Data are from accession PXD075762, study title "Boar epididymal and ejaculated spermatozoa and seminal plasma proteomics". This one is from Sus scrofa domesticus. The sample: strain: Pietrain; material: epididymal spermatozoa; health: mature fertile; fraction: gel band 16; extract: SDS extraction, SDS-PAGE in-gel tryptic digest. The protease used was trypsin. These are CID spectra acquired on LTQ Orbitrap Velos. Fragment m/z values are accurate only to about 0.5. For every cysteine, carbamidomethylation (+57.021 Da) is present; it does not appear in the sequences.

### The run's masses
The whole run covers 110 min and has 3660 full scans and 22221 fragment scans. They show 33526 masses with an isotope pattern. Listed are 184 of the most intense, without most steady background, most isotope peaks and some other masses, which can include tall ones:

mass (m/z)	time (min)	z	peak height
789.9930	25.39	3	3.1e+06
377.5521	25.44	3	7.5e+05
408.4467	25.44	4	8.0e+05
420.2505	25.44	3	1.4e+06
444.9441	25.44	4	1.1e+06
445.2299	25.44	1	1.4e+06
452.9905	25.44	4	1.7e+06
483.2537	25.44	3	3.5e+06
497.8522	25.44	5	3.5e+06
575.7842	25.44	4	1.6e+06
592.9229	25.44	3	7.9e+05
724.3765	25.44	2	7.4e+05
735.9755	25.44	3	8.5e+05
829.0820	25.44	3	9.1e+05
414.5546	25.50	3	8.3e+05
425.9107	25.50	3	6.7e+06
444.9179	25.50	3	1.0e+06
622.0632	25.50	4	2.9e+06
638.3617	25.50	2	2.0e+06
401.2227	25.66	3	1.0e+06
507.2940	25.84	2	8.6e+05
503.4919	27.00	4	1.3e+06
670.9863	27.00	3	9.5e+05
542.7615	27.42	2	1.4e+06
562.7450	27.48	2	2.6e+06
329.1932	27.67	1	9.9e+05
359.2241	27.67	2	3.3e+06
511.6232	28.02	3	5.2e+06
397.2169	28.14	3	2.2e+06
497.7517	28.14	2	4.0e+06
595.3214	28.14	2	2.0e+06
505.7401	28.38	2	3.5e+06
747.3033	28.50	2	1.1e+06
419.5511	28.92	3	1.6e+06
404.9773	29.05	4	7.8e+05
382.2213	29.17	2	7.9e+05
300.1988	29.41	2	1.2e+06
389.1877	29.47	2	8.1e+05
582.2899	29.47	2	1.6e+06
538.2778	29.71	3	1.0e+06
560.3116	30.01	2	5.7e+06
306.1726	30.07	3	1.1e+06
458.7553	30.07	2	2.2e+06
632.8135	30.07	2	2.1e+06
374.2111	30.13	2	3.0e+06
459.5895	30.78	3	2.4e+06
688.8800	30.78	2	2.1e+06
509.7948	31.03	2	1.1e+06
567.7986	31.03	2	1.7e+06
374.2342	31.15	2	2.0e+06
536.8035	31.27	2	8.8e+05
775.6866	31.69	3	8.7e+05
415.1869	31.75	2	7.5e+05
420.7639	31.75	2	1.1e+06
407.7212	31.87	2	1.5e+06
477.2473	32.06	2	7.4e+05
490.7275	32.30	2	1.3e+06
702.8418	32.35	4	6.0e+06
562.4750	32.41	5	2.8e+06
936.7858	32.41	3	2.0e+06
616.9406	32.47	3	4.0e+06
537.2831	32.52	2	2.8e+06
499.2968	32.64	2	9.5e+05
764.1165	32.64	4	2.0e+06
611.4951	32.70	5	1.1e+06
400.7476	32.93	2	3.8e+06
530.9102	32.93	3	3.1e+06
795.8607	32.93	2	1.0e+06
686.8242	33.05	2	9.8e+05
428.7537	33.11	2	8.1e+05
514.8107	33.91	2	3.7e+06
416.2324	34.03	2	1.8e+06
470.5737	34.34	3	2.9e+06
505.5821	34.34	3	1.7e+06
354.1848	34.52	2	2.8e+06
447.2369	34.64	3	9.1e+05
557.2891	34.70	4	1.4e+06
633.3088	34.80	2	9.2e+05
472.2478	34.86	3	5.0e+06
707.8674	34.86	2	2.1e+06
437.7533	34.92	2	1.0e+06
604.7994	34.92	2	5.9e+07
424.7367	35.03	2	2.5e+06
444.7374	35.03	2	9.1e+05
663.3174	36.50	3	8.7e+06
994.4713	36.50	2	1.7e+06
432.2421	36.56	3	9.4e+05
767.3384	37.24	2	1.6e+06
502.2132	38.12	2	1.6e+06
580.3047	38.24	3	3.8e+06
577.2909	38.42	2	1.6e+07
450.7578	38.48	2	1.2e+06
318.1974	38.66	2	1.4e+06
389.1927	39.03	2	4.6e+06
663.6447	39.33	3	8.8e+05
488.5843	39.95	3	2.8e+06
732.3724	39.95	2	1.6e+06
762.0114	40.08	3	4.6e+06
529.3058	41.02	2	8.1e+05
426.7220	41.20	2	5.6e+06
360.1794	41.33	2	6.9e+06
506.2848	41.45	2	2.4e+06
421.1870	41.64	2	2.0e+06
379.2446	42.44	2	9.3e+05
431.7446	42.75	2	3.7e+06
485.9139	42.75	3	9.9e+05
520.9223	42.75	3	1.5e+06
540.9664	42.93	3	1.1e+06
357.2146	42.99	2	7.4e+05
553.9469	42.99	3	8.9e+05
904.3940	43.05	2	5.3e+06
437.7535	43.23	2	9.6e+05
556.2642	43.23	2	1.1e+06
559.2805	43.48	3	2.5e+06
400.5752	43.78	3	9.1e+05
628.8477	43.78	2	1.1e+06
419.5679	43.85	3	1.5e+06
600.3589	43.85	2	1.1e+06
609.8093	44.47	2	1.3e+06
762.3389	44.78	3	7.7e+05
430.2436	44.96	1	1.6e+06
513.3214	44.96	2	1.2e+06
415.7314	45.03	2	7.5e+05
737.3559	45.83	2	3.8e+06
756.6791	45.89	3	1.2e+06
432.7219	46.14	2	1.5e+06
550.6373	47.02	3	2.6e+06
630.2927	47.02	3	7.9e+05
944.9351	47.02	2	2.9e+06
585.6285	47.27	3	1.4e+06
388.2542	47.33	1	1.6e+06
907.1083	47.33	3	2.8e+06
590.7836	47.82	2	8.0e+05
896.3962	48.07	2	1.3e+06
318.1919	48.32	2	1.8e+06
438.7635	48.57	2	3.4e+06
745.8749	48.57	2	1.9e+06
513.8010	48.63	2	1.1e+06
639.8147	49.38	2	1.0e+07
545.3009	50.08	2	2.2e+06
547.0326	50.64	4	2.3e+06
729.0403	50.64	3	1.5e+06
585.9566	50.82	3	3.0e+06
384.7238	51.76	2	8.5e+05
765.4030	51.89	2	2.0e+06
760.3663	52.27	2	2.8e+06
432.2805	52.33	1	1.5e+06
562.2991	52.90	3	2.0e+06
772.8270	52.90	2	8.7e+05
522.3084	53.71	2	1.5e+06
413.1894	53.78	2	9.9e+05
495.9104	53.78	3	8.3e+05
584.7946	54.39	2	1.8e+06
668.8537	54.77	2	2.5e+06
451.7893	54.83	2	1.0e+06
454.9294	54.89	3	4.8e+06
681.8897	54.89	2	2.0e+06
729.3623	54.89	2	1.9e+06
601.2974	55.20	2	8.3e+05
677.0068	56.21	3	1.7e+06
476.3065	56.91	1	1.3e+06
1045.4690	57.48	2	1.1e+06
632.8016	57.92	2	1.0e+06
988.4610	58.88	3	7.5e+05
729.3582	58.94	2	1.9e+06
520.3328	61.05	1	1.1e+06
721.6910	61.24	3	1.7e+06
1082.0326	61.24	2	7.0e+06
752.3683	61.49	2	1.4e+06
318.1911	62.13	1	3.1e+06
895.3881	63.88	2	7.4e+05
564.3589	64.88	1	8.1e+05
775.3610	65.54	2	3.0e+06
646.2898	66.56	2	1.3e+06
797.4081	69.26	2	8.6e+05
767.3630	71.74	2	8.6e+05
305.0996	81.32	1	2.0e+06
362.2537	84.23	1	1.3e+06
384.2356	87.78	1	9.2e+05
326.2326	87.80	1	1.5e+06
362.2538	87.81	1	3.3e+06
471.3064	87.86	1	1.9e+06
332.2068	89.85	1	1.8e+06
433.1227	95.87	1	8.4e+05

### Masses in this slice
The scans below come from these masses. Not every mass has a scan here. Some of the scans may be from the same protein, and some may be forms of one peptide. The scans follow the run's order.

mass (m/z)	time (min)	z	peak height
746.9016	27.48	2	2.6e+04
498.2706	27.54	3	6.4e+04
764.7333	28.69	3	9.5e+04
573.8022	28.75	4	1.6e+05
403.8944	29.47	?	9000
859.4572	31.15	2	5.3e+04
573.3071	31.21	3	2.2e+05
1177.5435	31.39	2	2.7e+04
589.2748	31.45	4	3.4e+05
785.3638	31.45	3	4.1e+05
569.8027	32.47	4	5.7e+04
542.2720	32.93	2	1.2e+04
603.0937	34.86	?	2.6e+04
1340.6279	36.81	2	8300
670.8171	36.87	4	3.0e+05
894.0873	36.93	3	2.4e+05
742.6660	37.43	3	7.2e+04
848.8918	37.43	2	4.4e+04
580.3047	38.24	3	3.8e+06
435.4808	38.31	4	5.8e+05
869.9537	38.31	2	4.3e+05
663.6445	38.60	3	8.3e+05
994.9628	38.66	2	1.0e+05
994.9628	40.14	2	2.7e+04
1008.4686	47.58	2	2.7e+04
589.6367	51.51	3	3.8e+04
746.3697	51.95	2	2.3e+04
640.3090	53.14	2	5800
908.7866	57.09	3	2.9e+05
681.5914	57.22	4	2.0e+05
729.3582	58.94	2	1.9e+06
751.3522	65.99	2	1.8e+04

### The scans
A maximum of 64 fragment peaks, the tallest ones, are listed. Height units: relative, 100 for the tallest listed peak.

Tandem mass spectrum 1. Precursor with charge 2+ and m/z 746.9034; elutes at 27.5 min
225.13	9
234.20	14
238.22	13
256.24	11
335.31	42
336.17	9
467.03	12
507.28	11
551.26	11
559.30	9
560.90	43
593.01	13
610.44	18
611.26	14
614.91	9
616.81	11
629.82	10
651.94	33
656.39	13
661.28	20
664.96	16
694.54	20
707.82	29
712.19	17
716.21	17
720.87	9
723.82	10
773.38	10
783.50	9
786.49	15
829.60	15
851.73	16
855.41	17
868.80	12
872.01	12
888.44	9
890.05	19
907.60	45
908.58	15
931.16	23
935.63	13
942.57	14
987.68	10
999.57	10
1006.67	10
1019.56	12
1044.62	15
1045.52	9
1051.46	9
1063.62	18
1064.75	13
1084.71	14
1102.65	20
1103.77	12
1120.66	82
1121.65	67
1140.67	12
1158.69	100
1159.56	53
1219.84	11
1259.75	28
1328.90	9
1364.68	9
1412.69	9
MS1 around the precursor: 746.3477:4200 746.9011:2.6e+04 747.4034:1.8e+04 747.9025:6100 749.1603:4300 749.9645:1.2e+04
Assignment: ATTVGGVSRLTDTSK, near certain, 99%
Protein: Tubulin polymerization promoting protein family member 2 (TPPP2, A0A8D0QLY7)
Marked peaks:
ion	m/z
y2	234.20
b3-H2O	256.24
y3	335.31
y5	551.26
y11++	560.90
y12++	610.44
y13-H2O++	651.94
b9	829.60
y8	907.60
y8 M+1	908.58
b10	942.57
y9	1006.67
y10	1063.62
y10 M+1	1064.75
y11-H2O	1102.65
y11-H2O M+1	1103.77
y11	1120.66
y11 M+1	1121.65
b12-H2O	1140.67
b12	1158.69
b12 M+1	1159.56
y12	1219.84
b13	1259.75

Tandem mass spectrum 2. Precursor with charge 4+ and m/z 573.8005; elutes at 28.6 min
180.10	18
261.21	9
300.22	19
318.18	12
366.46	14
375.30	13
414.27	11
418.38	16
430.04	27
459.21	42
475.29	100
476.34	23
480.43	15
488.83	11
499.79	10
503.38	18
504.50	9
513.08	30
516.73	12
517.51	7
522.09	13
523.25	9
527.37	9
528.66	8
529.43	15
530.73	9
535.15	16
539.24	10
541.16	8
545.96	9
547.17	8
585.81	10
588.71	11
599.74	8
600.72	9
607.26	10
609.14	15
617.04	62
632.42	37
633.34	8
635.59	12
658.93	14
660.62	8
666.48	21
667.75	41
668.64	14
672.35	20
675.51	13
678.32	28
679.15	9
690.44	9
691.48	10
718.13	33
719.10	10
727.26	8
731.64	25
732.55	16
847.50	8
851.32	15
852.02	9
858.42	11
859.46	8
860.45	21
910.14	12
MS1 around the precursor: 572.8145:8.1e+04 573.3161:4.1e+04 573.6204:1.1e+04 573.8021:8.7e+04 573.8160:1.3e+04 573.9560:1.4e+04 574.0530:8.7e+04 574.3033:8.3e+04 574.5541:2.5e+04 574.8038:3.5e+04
Assignment: LM[+15.9949]EGKDPATTGVTKATTVGGVSR, near certain, 99%
Protein: Tubulin polymerization promoting protein family member 2 (TPPP2, A0A8D0QLY7)
Marked peaks:
ion	m/z
b2	261.21
y4	418.38
y5	475.29
y5 M+1	476.34
b9++	480.43
y12++	588.71
b12-H2O++	599.74
b12++	609.14
y13++	617.04
y14++	667.75
y7	675.51
b6	690.44
y15++	718.13
y9	847.50
b8	858.42

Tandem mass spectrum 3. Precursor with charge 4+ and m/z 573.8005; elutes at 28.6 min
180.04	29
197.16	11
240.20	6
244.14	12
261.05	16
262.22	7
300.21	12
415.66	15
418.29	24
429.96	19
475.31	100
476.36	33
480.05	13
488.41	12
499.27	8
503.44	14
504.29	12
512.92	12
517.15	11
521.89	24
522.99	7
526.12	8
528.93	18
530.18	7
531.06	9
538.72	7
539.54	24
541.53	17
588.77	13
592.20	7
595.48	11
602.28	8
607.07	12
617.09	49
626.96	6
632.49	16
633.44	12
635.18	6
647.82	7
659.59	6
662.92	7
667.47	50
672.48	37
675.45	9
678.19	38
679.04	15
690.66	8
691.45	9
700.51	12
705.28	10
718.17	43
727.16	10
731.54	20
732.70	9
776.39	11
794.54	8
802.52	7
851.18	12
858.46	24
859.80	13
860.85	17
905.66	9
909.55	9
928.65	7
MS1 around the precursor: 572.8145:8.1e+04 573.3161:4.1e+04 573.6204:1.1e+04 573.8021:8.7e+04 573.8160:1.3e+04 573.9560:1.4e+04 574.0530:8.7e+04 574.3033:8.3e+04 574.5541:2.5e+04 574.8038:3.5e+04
The same precursor as scan 2 and at about the same time. The peaks in common include scan 2's b8, y4, y5, y7, y12++, y13++, y14++ and y15++.
Assignment: LM[+15.9949]EGKDPATTGVTKATTVGGVSR, near certain, 99%
Protein: Tubulin polymerization promoting protein family member 2 (TPPP2, A0A8D0QLY7)
Marked peaks:
ion	m/z
b2	261.05
y4	418.29
b8++	429.96
y5	475.31
y5 M+1	476.36
y10++	488.41
b10++	531.06
y11++	538.72
y12++	588.77
y13++	617.09
y20+++	635.18
b13++	659.59
y14++	667.47
y7	675.45
y15++	718.17
y8	776.39
b8	858.46
y18++ or b17++	859.80
b18++	909.55

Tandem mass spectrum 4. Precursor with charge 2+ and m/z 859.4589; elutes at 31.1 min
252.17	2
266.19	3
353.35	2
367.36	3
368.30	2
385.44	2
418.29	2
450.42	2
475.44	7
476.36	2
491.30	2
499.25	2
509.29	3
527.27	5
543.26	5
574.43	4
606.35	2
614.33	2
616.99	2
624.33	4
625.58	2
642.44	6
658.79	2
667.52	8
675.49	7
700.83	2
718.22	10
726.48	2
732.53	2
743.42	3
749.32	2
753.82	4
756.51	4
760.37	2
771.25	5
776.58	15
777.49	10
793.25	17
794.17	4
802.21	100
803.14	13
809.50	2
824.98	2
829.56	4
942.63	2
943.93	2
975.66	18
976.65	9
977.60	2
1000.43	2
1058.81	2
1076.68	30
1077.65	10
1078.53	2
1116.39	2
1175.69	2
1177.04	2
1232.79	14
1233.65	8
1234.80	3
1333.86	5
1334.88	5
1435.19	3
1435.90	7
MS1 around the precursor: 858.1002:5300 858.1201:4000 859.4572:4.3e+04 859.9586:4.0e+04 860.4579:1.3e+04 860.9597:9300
Against scan 2, this peptide measures about 574.27 Da lighter. Recurring here: that scan's y5, y7, y13++, y14++ and y15++.
Assignment: DPATTGVTKATTVGGVSR, near certain, 99%
Protein: Tubulin polymerization promoting protein family member 2 (TPPP2, A0A8D0QLY7)
Marked peaks:
ion	m/z
b3-H2O	266.19
b4-H2O	367.36
y5	475.44
y5 M+1	476.36
b6	543.26
y6	574.43
a7	614.33
y13++	616.99
b7-H2O	624.33
b7	642.44
y14++	667.52
y7	675.49
y15++	718.22
b8	743.42
y8	776.58
y17-H2O++	793.25
y17++	802.21
y9-H2O	829.56
b10	942.63
y10	975.66
y10 M+1	976.65
y11-H2O	1058.81
y11	1076.68
y11 M+1	1077.65
y13	1232.79
y13 M+1	1233.65
y14	1333.86

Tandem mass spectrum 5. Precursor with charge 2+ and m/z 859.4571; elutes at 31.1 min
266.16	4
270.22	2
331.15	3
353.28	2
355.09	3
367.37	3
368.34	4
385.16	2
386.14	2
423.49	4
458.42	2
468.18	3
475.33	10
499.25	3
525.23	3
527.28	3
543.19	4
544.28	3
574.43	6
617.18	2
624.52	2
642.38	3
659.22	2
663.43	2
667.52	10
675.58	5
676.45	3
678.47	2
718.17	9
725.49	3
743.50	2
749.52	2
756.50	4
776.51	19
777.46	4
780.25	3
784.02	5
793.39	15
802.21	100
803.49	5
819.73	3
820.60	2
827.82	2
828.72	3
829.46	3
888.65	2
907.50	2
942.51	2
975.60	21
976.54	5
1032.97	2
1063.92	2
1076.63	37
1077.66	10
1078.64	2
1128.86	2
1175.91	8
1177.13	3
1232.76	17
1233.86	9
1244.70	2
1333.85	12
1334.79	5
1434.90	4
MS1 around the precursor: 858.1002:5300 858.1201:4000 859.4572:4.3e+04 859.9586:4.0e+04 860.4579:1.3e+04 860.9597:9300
Same precursor as scan 4 and at about the same time. The peaks in common include scan 4's y8, y10, y11, y13, y14, y14++, y15++ and y17++.
Assignment: DPATTGVTKATTVGGVSR, near certain, 99%
Protein: Tubulin polymerization promoting protein family member 2 (TPPP2, A0A8D0QLY7)
Marked peaks:
ion	m/z
b3-H2O	266.16
b4-H2O	367.37
b4	385.16
y5	475.33
b6-H2O	525.23
b6	543.19
y6	574.43
b7-H2O	624.52
b7	642.38
y14++	667.52
y7	675.58
y7 M+1	676.45
y15++	718.17
b8-H2O	725.49
b8	743.50
y8	776.51
y8 M+1	777.46
y17++	802.21
y9-H2O	829.46
b10	942.51
y10	975.60
y10 M+1	976.54
y11	1076.63
y11 M+1	1077.66
y12	1175.91
y13	1232.76
y13 M+1	1233.86
y14	1333.85
y14 M+1	1334.79
y15	1434.90

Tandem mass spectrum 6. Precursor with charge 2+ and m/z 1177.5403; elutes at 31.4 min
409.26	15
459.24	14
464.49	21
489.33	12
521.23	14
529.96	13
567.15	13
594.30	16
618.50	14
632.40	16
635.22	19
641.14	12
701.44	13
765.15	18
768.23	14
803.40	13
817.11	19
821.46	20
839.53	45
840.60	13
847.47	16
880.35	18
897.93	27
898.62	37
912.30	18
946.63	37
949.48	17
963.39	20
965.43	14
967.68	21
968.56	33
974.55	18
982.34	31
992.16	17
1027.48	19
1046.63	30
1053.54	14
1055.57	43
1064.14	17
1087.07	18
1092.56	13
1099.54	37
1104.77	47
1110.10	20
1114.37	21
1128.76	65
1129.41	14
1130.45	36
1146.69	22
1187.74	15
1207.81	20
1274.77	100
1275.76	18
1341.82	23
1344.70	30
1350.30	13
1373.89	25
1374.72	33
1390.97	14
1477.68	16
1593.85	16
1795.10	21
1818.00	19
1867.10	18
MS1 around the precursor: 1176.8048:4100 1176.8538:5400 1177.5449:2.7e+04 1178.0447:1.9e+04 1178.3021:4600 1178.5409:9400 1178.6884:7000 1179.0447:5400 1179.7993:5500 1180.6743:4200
Assignment: EDVTDNSGYVSGYKGAGTYDKK, near certain, 99%
Protein: Tubulin polymerization promoting protein family member 2 (TPPP2, A0A8D0QLY7)
Marked peaks:
ion	m/z
y8-H2O	821.46
y8	839.53
y8 M+1	840.60
y18-H2O++	946.63
y9	967.68
y20-H2O++	1046.63
y20++	1055.57
b21++	1104.77
y11	1187.74
y12	1274.77
y12 M+1	1275.76
y13	1373.89
y15	1593.85
y17	1795.10

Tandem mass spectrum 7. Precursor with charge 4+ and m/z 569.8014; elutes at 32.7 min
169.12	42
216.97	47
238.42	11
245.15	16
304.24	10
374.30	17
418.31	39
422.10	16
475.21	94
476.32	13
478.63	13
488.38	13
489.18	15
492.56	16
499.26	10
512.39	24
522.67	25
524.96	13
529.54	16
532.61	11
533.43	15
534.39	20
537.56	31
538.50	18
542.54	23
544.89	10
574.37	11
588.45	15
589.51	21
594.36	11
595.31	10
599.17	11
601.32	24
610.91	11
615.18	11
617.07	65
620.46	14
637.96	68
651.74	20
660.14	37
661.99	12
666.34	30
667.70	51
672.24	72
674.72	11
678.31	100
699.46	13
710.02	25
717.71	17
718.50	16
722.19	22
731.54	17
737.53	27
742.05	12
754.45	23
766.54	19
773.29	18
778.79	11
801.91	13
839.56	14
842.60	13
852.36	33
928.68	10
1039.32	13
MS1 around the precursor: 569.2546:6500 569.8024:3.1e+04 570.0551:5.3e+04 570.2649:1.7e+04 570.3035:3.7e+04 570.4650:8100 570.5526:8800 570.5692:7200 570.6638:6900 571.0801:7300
Compared with scan 2, this peptide measures about 16.00 Da lighter. Shared peaks include that scan's y4, y5, y12++, y13++ and y14++. Moved by the same mass: scan 2's b2 to 245.15.
Assignment: LMEGKDPATTGVTKATTVGGVSR, near certain, 99%
Protein: Tubulin polymerization promoting protein family member 2 (TPPP2, A0A8D0QLY7)
Marked peaks:
ion	m/z
a2	216.97
b2	245.15
b3	374.30
y4	418.31
y5	475.21
y5 M+1	476.32
y10++	488.38
y6	574.37
y12++	588.45
y13++	617.07
y14++	667.70
y21+++	678.31
b15-H2O++	742.05
y17++ or b16++	801.91
b17++	852.36

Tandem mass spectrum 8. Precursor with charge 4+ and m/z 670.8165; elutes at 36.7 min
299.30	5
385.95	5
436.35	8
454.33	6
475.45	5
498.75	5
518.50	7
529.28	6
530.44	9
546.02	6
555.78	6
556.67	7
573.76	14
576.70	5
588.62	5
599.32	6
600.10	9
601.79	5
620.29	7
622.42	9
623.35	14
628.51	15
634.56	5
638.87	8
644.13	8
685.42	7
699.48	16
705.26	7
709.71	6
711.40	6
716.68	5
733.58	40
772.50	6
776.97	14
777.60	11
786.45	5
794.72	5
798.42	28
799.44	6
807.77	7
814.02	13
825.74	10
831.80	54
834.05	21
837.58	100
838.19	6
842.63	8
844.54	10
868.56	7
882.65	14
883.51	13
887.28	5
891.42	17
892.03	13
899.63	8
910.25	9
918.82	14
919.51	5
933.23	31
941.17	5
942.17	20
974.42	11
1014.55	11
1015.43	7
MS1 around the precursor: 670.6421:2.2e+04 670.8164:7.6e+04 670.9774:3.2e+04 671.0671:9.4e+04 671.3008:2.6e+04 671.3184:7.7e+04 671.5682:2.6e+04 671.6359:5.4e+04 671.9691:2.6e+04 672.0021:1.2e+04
Assignment: GIAGREDVTDNSGYVSGYKGAGTYDK, near certain, 99%
Protein: Tubulin polymerization promoting protein family member 2 (TPPP2, A0A8D0QLY7)
Marked peaks:
ion	m/z
b4	299.30
y10++	530.44
y12++	623.35
b7	699.48
y7	711.40
y14++	733.58
y15++	776.97
b8	798.42
b8 M+1	799.44
y23+++	814.02
y16++	834.05
y24+++	837.58
y17++	891.42
b9	899.63
y18-H2O++	933.23
y18++	942.17
b10	1014.55
b10 M+1	1015.43

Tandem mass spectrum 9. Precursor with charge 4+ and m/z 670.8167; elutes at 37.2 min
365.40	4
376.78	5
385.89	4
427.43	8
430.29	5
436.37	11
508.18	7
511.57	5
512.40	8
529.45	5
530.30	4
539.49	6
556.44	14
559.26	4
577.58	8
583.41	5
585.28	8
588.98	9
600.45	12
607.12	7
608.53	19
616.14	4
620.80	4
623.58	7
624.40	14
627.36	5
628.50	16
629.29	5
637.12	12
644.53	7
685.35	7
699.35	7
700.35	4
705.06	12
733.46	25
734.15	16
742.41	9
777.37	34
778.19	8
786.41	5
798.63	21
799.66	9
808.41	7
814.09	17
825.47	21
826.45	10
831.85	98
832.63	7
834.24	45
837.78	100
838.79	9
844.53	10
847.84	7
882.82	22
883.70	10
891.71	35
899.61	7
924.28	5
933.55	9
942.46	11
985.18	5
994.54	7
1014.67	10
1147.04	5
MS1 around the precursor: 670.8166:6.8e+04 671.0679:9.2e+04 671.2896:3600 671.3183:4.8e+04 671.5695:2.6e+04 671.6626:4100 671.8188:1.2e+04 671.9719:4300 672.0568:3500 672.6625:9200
Same precursor as scan 8. The peaks in common include that scan's b7, b9, y14++, y16++, y17++, y23+++ and y24+++.
Assignment: GIAGREDVTDNSGYVSGYKGAGTYDK, near certain, 99%
Protein: Tubulin polymerization promoting protein family member 2 (TPPP2, A0A8D0QLY7)
Marked peaks:
ion	m/z
y5	583.41
b12++	608.53
b13++	637.12
b7	699.35
y13++	705.06
y14++	733.46
y23+++	814.09
y16++	834.24
y24+++	837.78
y17++	891.71
b9	899.61

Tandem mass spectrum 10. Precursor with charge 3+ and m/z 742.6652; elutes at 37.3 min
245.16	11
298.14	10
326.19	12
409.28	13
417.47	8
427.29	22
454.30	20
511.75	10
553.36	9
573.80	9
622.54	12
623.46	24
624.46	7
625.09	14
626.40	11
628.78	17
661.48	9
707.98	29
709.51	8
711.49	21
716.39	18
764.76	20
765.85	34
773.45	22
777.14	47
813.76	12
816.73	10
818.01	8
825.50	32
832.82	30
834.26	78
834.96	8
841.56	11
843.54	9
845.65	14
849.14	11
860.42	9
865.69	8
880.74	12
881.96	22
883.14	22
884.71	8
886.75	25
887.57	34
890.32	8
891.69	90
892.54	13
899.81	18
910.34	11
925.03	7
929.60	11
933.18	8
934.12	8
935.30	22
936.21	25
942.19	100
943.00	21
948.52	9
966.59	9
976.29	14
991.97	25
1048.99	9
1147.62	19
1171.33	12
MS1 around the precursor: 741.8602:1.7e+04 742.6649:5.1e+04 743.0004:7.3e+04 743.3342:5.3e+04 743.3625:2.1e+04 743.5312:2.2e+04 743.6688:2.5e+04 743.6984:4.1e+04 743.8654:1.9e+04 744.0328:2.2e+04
Against scan 8, the neutral mass is about 454.26 Da lighter. The peaks in common include scan 8's y7, y12++, y15++, y16++, y17++ and y18++.
Assignment: EDVTDNSGYVSGYKGAGTYDK, near certain, 99%
Protein: Tubulin polymerization promoting protein family member 2 (TPPP2, A0A8D0QLY7)
Marked peaks:
ion	m/z
b2 or y2-NH3	245.16
b3-H2O	326.19
y11++	573.80
y12++	623.46
y19+++	661.48
y7	711.49
y15++	777.14
y16++	834.26
y17++	891.69
y18-H2O++	933.18
y18++	942.19
y20++	1048.99

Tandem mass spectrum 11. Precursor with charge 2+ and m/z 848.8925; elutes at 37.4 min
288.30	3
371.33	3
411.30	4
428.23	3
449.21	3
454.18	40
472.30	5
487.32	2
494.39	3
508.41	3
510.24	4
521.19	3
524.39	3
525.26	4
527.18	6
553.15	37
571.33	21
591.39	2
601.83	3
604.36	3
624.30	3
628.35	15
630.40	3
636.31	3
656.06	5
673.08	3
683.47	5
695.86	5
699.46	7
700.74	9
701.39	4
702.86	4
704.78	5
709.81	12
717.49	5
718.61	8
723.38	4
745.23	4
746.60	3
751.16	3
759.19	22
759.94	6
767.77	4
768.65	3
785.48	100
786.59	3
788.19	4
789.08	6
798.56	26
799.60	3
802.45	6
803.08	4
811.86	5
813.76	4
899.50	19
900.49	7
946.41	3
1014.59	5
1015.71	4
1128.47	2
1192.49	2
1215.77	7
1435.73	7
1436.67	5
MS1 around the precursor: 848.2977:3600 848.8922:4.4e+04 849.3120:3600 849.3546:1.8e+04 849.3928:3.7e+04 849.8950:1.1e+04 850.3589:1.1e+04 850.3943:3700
Relative to scan 8, the neutral mass is about 983.47 Da lighter. Recurring here: that scan's b7, b8 and b10.
Assignment: GIAGREDVTDNSGYVSG, near certain, 99%
Protein: Tubulin polymerization promoting protein family member 2 (TPPP2, A0A8D0QLY7)
Marked peaks:
ion	m/z
y7	683.47
b7	699.46
b15-H2O++	759.19
b8	798.56
b8 M+1	799.60
y9	899.50
y9 M+1	900.49
b10	1014.59
b12	1215.77
b14	1435.73
b14 M+1	1436.67

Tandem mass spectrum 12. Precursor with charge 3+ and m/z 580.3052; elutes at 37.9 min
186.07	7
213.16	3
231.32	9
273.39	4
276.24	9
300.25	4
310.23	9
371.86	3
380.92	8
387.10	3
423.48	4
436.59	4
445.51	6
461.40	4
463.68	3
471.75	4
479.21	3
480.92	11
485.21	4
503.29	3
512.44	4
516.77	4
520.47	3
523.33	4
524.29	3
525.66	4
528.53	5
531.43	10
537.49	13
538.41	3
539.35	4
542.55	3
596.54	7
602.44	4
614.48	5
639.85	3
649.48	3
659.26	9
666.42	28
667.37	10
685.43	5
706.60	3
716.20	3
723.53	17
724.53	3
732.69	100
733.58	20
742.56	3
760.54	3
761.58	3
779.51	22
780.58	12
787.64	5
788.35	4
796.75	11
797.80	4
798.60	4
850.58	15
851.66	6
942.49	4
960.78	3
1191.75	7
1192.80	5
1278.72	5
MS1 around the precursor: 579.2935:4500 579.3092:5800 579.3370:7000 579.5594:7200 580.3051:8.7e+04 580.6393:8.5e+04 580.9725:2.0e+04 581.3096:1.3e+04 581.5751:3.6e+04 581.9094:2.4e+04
Assignment: FKGKSPDEALENIYK, near certain, 99%
Protein: Tubulin polymerization promoting protein family member 2 (TPPP2, A0A8D0QLY7)
Marked peaks:
ion	m/z
b4++	231.32
b2	276.24
y2	310.23
b7++	380.92
y3	423.48
b8++	445.51
b4	461.40
b9++	480.92
b5-NH3 or y14+++	531.43
b10++ or y4	537.49
y10++	596.54
y11++	639.85
b12++	659.26
y5	666.42
y5 M+1	667.37
y13-H2O++	723.53
y13++	732.69
b7	760.54
y6	779.51
y6 M+1	780.58
y14++	796.75
y7	850.58
y7 M+1	851.66
b9-H2O	942.49
y10	1191.75
y10 M+1	1192.80
y11	1278.72

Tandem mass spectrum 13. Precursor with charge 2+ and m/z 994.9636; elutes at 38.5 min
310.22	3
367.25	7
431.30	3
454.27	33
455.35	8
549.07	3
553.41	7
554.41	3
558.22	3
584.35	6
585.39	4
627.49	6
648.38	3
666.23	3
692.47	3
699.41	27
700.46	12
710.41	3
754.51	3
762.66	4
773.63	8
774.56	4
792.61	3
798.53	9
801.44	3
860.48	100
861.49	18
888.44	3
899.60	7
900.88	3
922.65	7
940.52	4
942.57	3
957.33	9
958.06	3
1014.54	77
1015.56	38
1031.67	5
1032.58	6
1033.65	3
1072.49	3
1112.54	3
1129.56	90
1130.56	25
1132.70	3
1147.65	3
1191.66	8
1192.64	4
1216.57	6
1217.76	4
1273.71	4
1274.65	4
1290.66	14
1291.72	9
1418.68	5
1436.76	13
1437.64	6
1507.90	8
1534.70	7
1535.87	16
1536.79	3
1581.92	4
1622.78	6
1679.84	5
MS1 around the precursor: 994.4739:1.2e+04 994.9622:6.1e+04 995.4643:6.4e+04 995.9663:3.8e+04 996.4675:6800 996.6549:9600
Relative to scan 11, the neutral mass is about 292.14 Da heavier. The peaks in common include that scan's b7, b8 and b10. Shifted by that mass: that scan's y9 to 1191.66 (y11 here).
Assignment: GIAGREDVTDN[+0.9840]SGYVSGYK, near certain, 99%
Protein: Tubulin polymerization promoting protein family member 2 (TPPP2, A0A8D0QLY7)
Marked peaks:
ion	m/z
y2	310.22
y3	367.25
y4	454.27
b5	455.35
y5	553.41
y5 M+1	554.41
b6	584.35
b7	699.41
b7 M+1	700.46
b8	798.53
y8	860.48
y8 M+1	861.49
b9	899.60
b10	1014.54
b10 M+1	1015.56
y10-H2O	1072.49
b11-NH3	1112.54
b11	1129.56
b11 M+1	1130.56
y11	1191.66
y11 M+1	1192.64
b12	1216.57
b12 M+1	1217.76
y12	1290.66
y12 M+1	1291.72
b14-H2O	1418.68
b14	1436.76
b14 M+1	1437.64
y14	1534.70
b15	1535.87
b15 M+1	1536.79
b16	1622.78
b17	1679.84

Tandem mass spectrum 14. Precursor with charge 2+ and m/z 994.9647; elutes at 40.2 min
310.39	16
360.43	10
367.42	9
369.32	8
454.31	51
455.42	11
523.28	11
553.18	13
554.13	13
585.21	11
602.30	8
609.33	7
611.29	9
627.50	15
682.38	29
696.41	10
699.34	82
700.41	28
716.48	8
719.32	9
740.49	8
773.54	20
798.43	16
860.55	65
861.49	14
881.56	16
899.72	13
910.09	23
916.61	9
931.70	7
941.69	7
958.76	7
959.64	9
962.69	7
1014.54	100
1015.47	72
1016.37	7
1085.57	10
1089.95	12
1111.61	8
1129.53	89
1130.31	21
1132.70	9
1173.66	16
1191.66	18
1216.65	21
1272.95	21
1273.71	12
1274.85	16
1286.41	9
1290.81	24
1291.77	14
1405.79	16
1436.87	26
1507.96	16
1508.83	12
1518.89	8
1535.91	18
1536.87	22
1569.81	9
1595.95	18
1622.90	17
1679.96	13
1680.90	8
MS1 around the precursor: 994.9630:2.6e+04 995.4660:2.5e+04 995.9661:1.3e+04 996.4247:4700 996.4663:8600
The same precursor as scan 13, but 2 min later. Shared peaks include that scan's b16, b17, y2, y3, y4, y8, y11 and y12.
Assignment: GIAGREDVTDN[+0.9840]SGYVSGYK, near certain, 99%
Protein: Tubulin polymerization promoting protein family member 2 (TPPP2, A0A8D0QLY7)
Marked peaks:
ion	m/z
y2	310.39
y3	367.42
y4	454.31
b7-NH3	682.38
b7	699.34
b7 M+1	700.41
y6	716.48
y7	773.54
b8	798.43
y8	860.55
y8 M+1	861.49
b9-H2O	881.56
b9	899.72
y17++	910.09
b10	1014.54
b10 M+1	1015.47
b11-H2O	1111.61
b11	1129.53
y11-H2O	1173.66
y11	1191.66
b12	1216.65
y12	1290.81
y12 M+1	1291.77
y13	1405.79
b14	1436.87
b15-NH3	1518.89
b15	1535.91
b16	1622.90
b17	1679.96
b17 M+1	1680.90

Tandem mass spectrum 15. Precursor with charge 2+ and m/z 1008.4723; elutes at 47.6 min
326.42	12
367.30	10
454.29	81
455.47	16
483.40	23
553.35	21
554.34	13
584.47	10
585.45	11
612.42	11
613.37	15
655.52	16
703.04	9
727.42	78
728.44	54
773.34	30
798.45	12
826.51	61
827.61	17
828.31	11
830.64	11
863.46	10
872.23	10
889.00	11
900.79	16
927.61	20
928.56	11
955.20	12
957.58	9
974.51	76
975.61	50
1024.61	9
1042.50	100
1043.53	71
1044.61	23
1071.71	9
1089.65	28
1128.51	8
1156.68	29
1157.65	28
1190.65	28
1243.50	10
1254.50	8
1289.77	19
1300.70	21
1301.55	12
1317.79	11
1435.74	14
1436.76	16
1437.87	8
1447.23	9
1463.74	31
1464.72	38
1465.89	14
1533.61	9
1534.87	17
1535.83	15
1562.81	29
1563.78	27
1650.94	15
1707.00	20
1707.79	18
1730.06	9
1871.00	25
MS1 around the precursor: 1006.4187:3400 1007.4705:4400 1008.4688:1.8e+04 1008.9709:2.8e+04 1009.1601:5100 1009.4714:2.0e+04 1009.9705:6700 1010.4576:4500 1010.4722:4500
Against scan 14, this peptide measures about 27.02 Da heavier. The peaks in common include that scan's y3, y4 and y7. Shifted by that mass: that scan's b11 to 1156.68, b14 to 1463.74, b15 to 1562.81, b17 to 1707.00.
Assignment: [+27.9949]-GIAGREDVTDNSGYVSGYK, likely, 70%
Protein: Tubulin polymerization promoting protein family member 2 (TPPP2, A0A8D0QLY7), if the peptide is right
Marked peaks:
ion	m/z
y3	367.30
y4	454.29
y4 M+1	455.47
b5	483.40
y5	553.35
a6	584.47
b6	612.42
y13++	703.04
b7	727.42
y7	773.34
a8	798.45
b8	826.51
b8 M+1	827.61
b9	927.61
b9 M+1	928.56
y9	974.51
y9 M+1	975.61
b10-H2O	1024.61
b10	1042.50
b10 M+1	1043.53
y10	1089.65
b11	1156.68
y11	1190.65
y12	1289.77
b13	1300.70
b13 M+1	1301.55
a14	1435.74
b14	1463.74
b15	1562.81
b15 M+1	1563.78
b17	1707.00

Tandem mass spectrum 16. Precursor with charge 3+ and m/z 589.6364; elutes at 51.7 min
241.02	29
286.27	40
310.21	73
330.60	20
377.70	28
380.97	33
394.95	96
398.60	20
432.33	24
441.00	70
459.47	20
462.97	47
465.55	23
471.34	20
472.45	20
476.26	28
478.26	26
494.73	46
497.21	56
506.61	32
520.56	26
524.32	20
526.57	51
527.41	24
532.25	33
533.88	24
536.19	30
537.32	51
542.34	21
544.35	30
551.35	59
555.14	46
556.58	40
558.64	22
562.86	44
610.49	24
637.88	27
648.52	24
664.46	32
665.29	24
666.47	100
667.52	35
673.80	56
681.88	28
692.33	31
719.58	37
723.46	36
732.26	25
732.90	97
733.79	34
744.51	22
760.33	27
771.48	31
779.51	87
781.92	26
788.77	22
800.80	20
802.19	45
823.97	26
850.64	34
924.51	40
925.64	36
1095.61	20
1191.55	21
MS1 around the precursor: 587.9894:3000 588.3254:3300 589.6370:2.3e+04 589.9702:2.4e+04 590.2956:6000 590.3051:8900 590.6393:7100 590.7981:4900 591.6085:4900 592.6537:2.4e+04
Relative to scan 12, this peptide measures about 27.99 Da heavier. The peaks in common include scan 12's y2, y5, y6, y7, y10 and y13++. Shifted by that mass, divided by the ion's charge: scan 12's b7++ to 394.95, b8++ to 459.47, b9++ to 494.73.
Assignment: [+27.9949]-FKGKSPDEALENIYK, likely, 80%
Protein: Tubulin polymerization promoting protein family member 2 (TPPP2, A0A8D0QLY7), if the peptide is right
Marked peaks:
ion	m/z
b2-H2O	286.27
y2	310.21
b9+++	330.60
b7++	394.95
b8++	459.47
b4-H2O	471.34
b9++	494.73
y4	537.32
b10-H2O++	542.34
b10++	551.35
y5-H2O	648.52
y5	666.47
y5 M+1	667.52
y13++	732.26
y6	779.51
y7	850.64
y10	1191.55

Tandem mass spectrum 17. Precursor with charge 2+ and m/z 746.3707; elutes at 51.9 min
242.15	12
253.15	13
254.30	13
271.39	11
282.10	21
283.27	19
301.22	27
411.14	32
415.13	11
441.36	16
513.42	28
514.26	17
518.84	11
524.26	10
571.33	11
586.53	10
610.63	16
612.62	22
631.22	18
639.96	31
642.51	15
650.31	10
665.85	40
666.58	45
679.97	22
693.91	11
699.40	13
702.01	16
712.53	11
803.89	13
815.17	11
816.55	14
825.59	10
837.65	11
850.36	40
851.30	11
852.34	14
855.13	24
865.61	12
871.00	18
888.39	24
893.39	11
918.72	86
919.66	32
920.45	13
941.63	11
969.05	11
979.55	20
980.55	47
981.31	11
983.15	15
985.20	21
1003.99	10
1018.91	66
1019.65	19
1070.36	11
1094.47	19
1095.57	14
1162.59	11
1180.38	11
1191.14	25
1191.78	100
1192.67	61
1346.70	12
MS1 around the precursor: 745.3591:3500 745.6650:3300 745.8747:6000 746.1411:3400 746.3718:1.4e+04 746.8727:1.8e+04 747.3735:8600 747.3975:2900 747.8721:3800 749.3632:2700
Relative to scan 12, this peptide measures about 247.17 Da lighter. Recurring here: scan 12's y5, y7, y10 and y11++. Moved by the same mass: that scan's b7 to 513.42 (b5 here).
Assignment: [+27.9949]-GKSPDEALENIYK, very likely, 85%
Protein: Tubulin polymerization promoting protein family member 2 (TPPP2, A0A8D0QLY7)
Marked peaks:
ion	m/z
b3	301.22
b5	513.42
y11++	639.96
y5	666.58
y7	850.36
y7 M+1	851.30
y8	979.55
y9	1094.47
y9 M+1	1095.57
y10	1191.78
y10 M+1	1192.67

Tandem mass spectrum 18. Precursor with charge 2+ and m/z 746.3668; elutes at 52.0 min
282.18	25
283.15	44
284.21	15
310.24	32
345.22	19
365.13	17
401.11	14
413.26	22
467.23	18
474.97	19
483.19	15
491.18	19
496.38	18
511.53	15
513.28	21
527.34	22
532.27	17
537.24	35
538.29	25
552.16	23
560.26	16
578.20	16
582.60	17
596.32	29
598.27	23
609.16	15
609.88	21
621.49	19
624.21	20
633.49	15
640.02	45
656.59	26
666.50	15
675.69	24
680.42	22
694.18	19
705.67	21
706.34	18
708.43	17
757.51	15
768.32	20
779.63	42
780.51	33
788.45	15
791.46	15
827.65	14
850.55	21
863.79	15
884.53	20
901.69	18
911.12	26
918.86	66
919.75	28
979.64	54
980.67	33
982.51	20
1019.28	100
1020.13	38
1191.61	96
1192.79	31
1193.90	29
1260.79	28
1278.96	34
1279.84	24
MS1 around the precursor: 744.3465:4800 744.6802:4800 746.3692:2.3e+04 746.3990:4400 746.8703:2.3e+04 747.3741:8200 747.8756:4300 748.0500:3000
Same precursor as scan 17 and at about the same time. Shared peaks include that scan's b5, y5, y7, y8, y10 and y11++.
Assignment: [+27.9949]-GKSPDEALENIYK, very likely, 90%
Protein: Tubulin polymerization promoting protein family member 2 (TPPP2, A0A8D0QLY7)
Marked peaks:
ion	m/z
b3-H2O	283.15
y2	310.24
b5-NH3	496.38
b5	513.28
y4	537.24
b6-H2O	624.21
y11++	640.02
y5	666.50
y6	779.63
y7	850.55
y8	979.64
y8 M+1	980.67
y10	1191.61
y10 M+1	1192.79
y11-H2O	1260.79
y11	1278.96
y11 M+1	1279.84

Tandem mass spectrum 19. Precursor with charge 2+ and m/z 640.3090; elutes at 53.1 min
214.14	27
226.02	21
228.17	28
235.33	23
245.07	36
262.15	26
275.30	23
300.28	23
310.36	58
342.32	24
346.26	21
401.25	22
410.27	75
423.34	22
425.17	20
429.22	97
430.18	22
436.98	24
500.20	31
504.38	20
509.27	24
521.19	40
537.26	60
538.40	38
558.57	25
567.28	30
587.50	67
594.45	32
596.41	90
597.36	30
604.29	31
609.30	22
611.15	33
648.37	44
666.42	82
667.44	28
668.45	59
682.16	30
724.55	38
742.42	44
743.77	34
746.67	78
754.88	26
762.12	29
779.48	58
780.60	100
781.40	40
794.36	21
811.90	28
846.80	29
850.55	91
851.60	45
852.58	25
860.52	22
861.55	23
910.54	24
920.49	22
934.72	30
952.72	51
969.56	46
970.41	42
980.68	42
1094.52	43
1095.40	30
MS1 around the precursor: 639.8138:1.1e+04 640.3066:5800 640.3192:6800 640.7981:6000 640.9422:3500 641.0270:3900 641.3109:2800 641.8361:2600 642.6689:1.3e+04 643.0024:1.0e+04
Assignment: SPDEALENIYK as its M+1 isotope, toss-up, 45%; alternatively SPDEALEN[+0.9840]IYK, long shot, 35%
The 1 Da shift has two readings: isotope or deamidation.
Protein: Tubulin polymerization promoting protein family member 2 (TPPP2, A0A8D0QLY7), if the peptide is right
Marked peaks (best match):
ion	m/z
b3	300.28
y2	310.36
a4	401.25
y3	423.34
b4	429.22
b4 M+1	430.18
b5	500.20
y4	537.26
y10++	596.41
y5	666.42
y5 M+1	667.44
b7	742.42
y6	779.48
y7	850.55
y7 M+1	851.60
b9	969.56
y9	1094.52
y9 M+1	1095.40

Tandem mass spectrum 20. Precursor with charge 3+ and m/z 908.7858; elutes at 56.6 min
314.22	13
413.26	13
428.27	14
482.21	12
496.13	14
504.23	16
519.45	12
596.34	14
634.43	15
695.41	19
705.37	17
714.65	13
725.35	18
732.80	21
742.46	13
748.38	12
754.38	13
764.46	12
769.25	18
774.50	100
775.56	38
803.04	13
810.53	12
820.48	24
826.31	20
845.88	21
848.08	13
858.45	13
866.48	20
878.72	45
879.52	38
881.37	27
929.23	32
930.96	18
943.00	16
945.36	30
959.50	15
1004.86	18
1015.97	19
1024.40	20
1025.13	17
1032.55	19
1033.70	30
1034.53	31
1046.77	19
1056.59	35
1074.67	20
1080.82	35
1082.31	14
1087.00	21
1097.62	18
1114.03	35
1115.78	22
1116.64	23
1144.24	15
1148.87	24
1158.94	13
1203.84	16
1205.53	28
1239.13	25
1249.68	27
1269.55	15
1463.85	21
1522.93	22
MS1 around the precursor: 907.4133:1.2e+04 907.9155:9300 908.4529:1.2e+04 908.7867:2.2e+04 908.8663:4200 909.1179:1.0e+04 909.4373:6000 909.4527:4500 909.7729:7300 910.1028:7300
Assignment: SPDEALEN[+0.9840]IYKLM[+15.9949]EGKDPATTGVTK, long shot, 30%; alternatively SPDEALENIYKLM[+15.9949]EGKDPATTGVTK as its M+1 isotope, long shot, 15%
The 1 Da shift has two readings: isotope or deamidation.
Protein: Tubulin polymerization promoting protein family member 2 (TPPP2, A0A8D0QLY7), if the peptide is right
Marked peaks (best match):
ion	m/z
b5-H2O	482.21
y14++	732.80
b7 or y20+++	742.46
y8	774.50
y8 M+1	775.56
b18++	1024.40
y19++	1056.59
y11	1074.67
y21++	1148.87
b23++	1239.13
y14	1463.85

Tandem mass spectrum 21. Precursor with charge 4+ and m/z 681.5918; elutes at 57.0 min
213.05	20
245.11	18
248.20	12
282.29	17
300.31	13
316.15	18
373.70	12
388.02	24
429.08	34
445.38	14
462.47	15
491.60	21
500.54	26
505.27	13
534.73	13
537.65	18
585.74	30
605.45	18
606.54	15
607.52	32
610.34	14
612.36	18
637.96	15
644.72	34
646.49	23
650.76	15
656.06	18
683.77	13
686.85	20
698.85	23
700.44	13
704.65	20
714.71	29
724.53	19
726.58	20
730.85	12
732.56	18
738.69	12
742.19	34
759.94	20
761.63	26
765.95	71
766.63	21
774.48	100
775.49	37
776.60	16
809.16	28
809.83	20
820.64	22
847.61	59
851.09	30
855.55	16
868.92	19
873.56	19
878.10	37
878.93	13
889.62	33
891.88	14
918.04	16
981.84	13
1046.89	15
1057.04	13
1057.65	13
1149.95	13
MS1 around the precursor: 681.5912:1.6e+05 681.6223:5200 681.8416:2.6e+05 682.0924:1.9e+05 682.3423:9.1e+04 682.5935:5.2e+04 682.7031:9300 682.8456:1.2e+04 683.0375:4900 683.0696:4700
Assignment: SPDEALENIYKLM[+15.9949]EGKDPATTGVTK, near certain, 99%
Protein: Tubulin polymerization promoting protein family member 2 (TPPP2, A0A8D0QLY7)
Marked peaks:
ion	m/z
y2	248.20
b3	300.31
b4	429.08
y5	505.27
y19+++	704.65
y14++	732.56
y20+++ or b7	742.19
y21+++	765.95
y8	774.48
y8 M+1	775.49
y16++	878.10
y9	889.62
b16++	918.04
y11-NH3	1057.65

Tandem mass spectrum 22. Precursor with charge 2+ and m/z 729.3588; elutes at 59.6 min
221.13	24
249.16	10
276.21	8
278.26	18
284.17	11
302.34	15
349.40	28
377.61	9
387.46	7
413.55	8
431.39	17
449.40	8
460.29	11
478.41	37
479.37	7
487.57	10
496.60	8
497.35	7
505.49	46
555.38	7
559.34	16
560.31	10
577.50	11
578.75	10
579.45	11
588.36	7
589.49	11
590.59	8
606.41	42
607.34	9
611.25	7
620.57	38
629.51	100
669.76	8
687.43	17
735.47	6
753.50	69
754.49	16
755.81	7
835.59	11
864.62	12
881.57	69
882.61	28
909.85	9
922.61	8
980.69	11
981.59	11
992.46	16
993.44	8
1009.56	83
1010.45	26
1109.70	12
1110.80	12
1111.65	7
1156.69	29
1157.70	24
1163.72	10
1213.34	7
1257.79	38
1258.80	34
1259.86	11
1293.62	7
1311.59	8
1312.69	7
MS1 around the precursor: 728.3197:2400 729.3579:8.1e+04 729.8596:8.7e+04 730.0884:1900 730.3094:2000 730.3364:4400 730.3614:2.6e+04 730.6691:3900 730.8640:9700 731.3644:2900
Assignment: TVTFQQFQEAMK, near certain, 99%
Protein: Tubulin polymerization promoting protein family member 2 (TPPP2, A0A8D0QLY7)
Marked peaks:
ion	m/z
y2	278.26
b3	302.34
y3	349.40
y6++	377.61
b4-H2O	431.39
b4	449.40
y4-H2O	460.29
y4	478.41
y4 M+1	479.37
y8-H2O++	496.60
y8++	505.49
b5-H2O	559.34
b5	577.50
y5-H2O	588.36
y5-NH3	589.49
y5	606.41
y5 M+1	607.34
y10-H2O++	620.57
y10++	629.51
b6-H2O	687.43
y6-H2O	735.47
y6	753.50
y6 M+1	754.49
b7-NH3	835.59
y7-NH3	864.62
y7	881.57
y7 M+1	882.61
b8	980.69
y8	1009.56
y8 M+1	1010.45
b9	1109.70
y9	1156.69
y9 M+1	1157.70
b10-NH3	1163.72
y10	1257.79
y10 M+1	1258.80
b11-H2O	1293.62

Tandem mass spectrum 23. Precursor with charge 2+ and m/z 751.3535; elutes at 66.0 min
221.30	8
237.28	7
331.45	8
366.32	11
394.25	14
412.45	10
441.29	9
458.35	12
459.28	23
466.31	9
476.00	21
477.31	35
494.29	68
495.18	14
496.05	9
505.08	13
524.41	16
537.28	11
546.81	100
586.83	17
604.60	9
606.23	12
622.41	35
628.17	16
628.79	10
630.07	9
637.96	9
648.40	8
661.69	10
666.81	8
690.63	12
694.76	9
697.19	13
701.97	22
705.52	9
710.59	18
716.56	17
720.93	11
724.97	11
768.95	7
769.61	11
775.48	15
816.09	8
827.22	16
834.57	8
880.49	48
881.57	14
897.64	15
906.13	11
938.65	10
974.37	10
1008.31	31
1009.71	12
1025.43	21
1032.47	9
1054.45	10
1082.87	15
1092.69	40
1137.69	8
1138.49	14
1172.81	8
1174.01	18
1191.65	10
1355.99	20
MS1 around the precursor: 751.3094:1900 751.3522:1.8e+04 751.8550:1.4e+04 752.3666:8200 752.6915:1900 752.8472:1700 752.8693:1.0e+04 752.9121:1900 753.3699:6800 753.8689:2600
Assignment: [+27.9949]-TVTFQQFQEAM[+15.9949]K, very likely, 90%
Protein: Tubulin polymerization promoting protein family member 2 (TPPP2, A0A8D0QLY7)
Marked peaks:
ion	m/z
b4-H2O	459.28
b4	477.31
y4	494.29
y4 M+1	495.18
y9++	586.83
y5	622.41
y6	769.61
b7	880.49
b7 M+1	881.57
y7	897.64
b8	1008.31
y8	1025.43
b9	1137.69
y9	1172.81
b10-NH3	1191.65

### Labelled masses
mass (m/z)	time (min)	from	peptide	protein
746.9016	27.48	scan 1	ATTVGGVSRLTDTSK	TPPP2
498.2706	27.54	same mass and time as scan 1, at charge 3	ATTVGGVSRLTDTSK	TPPP2
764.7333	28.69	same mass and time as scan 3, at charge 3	LM[+15.9949]EGKDPATTGVTKATTVGGVSR	TPPP2
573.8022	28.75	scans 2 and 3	LM[+15.9949]EGKDPATTGVTKATTVGGVSR	TPPP2
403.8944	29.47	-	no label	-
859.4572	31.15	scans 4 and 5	DPATTGVTKATTVGGVSR	TPPP2
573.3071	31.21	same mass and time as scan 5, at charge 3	DPATTGVTKATTVGGVSR	TPPP2
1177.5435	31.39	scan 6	EDVTDNSGYVSGYKGAGTYDKK	TPPP2
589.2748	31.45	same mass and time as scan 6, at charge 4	EDVTDNSGYVSGYKGAGTYDKK	TPPP2
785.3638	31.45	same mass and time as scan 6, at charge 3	EDVTDNSGYVSGYKGAGTYDKK	TPPP2
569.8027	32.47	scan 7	LMEGKDPATTGVTKATTVGGVSR	TPPP2
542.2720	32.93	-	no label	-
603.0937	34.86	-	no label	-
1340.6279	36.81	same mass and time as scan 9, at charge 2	GIAGREDVTDNSGYVSGYKGAGTYDK	TPPP2
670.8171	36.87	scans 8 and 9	GIAGREDVTDNSGYVSGYKGAGTYDK	TPPP2
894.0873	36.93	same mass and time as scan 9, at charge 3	GIAGREDVTDNSGYVSGYKGAGTYDK	TPPP2
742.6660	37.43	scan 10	EDVTDNSGYVSGYKGAGTYDK	TPPP2
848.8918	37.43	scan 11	GIAGREDVTDNSGYVSG	TPPP2
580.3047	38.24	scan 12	FKGKSPDEALENIYK	TPPP2
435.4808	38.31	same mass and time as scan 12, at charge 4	FKGKSPDEALENIYK	TPPP2
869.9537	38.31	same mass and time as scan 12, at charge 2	FKGKSPDEALENIYK	TPPP2
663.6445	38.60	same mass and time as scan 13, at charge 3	GIAGREDVTDN[+0.9840]SGYVSGYK	TPPP2
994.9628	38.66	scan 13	GIAGREDVTDN[+0.9840]SGYVSGYK	TPPP2
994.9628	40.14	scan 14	GIAGREDVTDN[+0.9840]SGYVSGYK	TPPP2
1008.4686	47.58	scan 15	[+27.9949]-GIAGREDVTDNSGYVSGYK (uncertain)	TPPP2, if the peptide is right
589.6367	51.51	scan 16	[+27.9949]-FKGKSPDEALENIYK (uncertain)	TPPP2, if the peptide is right
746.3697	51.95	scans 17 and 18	[+27.9949]-GKSPDEALENIYK	TPPP2
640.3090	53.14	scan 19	SPDEALENIYK as its M+1 isotope (only a guess)	TPPP2, if the peptide is right
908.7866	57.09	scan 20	SPDEALEN[+0.9840]IYKLM[+15.9949]EGKDPATTGVTK (only a guess)	TPPP2, if the peptide is right
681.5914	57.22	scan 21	SPDEALENIYKLM[+15.9949]EGKDPATTGVTK	TPPP2
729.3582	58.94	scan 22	TVTFQQFQEAMK	TPPP2
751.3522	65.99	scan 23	[+27.9949]-TVTFQQFQEAM[+15.9949]K	TPPP2

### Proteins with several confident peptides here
- Scans 1, 2, 3, 4, 5, 6, 7, 8, 9, 10, 11, 12, 13, 14, 17, 18, 21, 22 and 23: 12 peptides of Tubulin polymerization promoting protein family member 2 (TPPP2, A0A8D0QLY7). These scans cover residues 64-75, 82-125 and 142-168 of its 171 residues. Scans 15, 16, 19 and 20 may belong here too.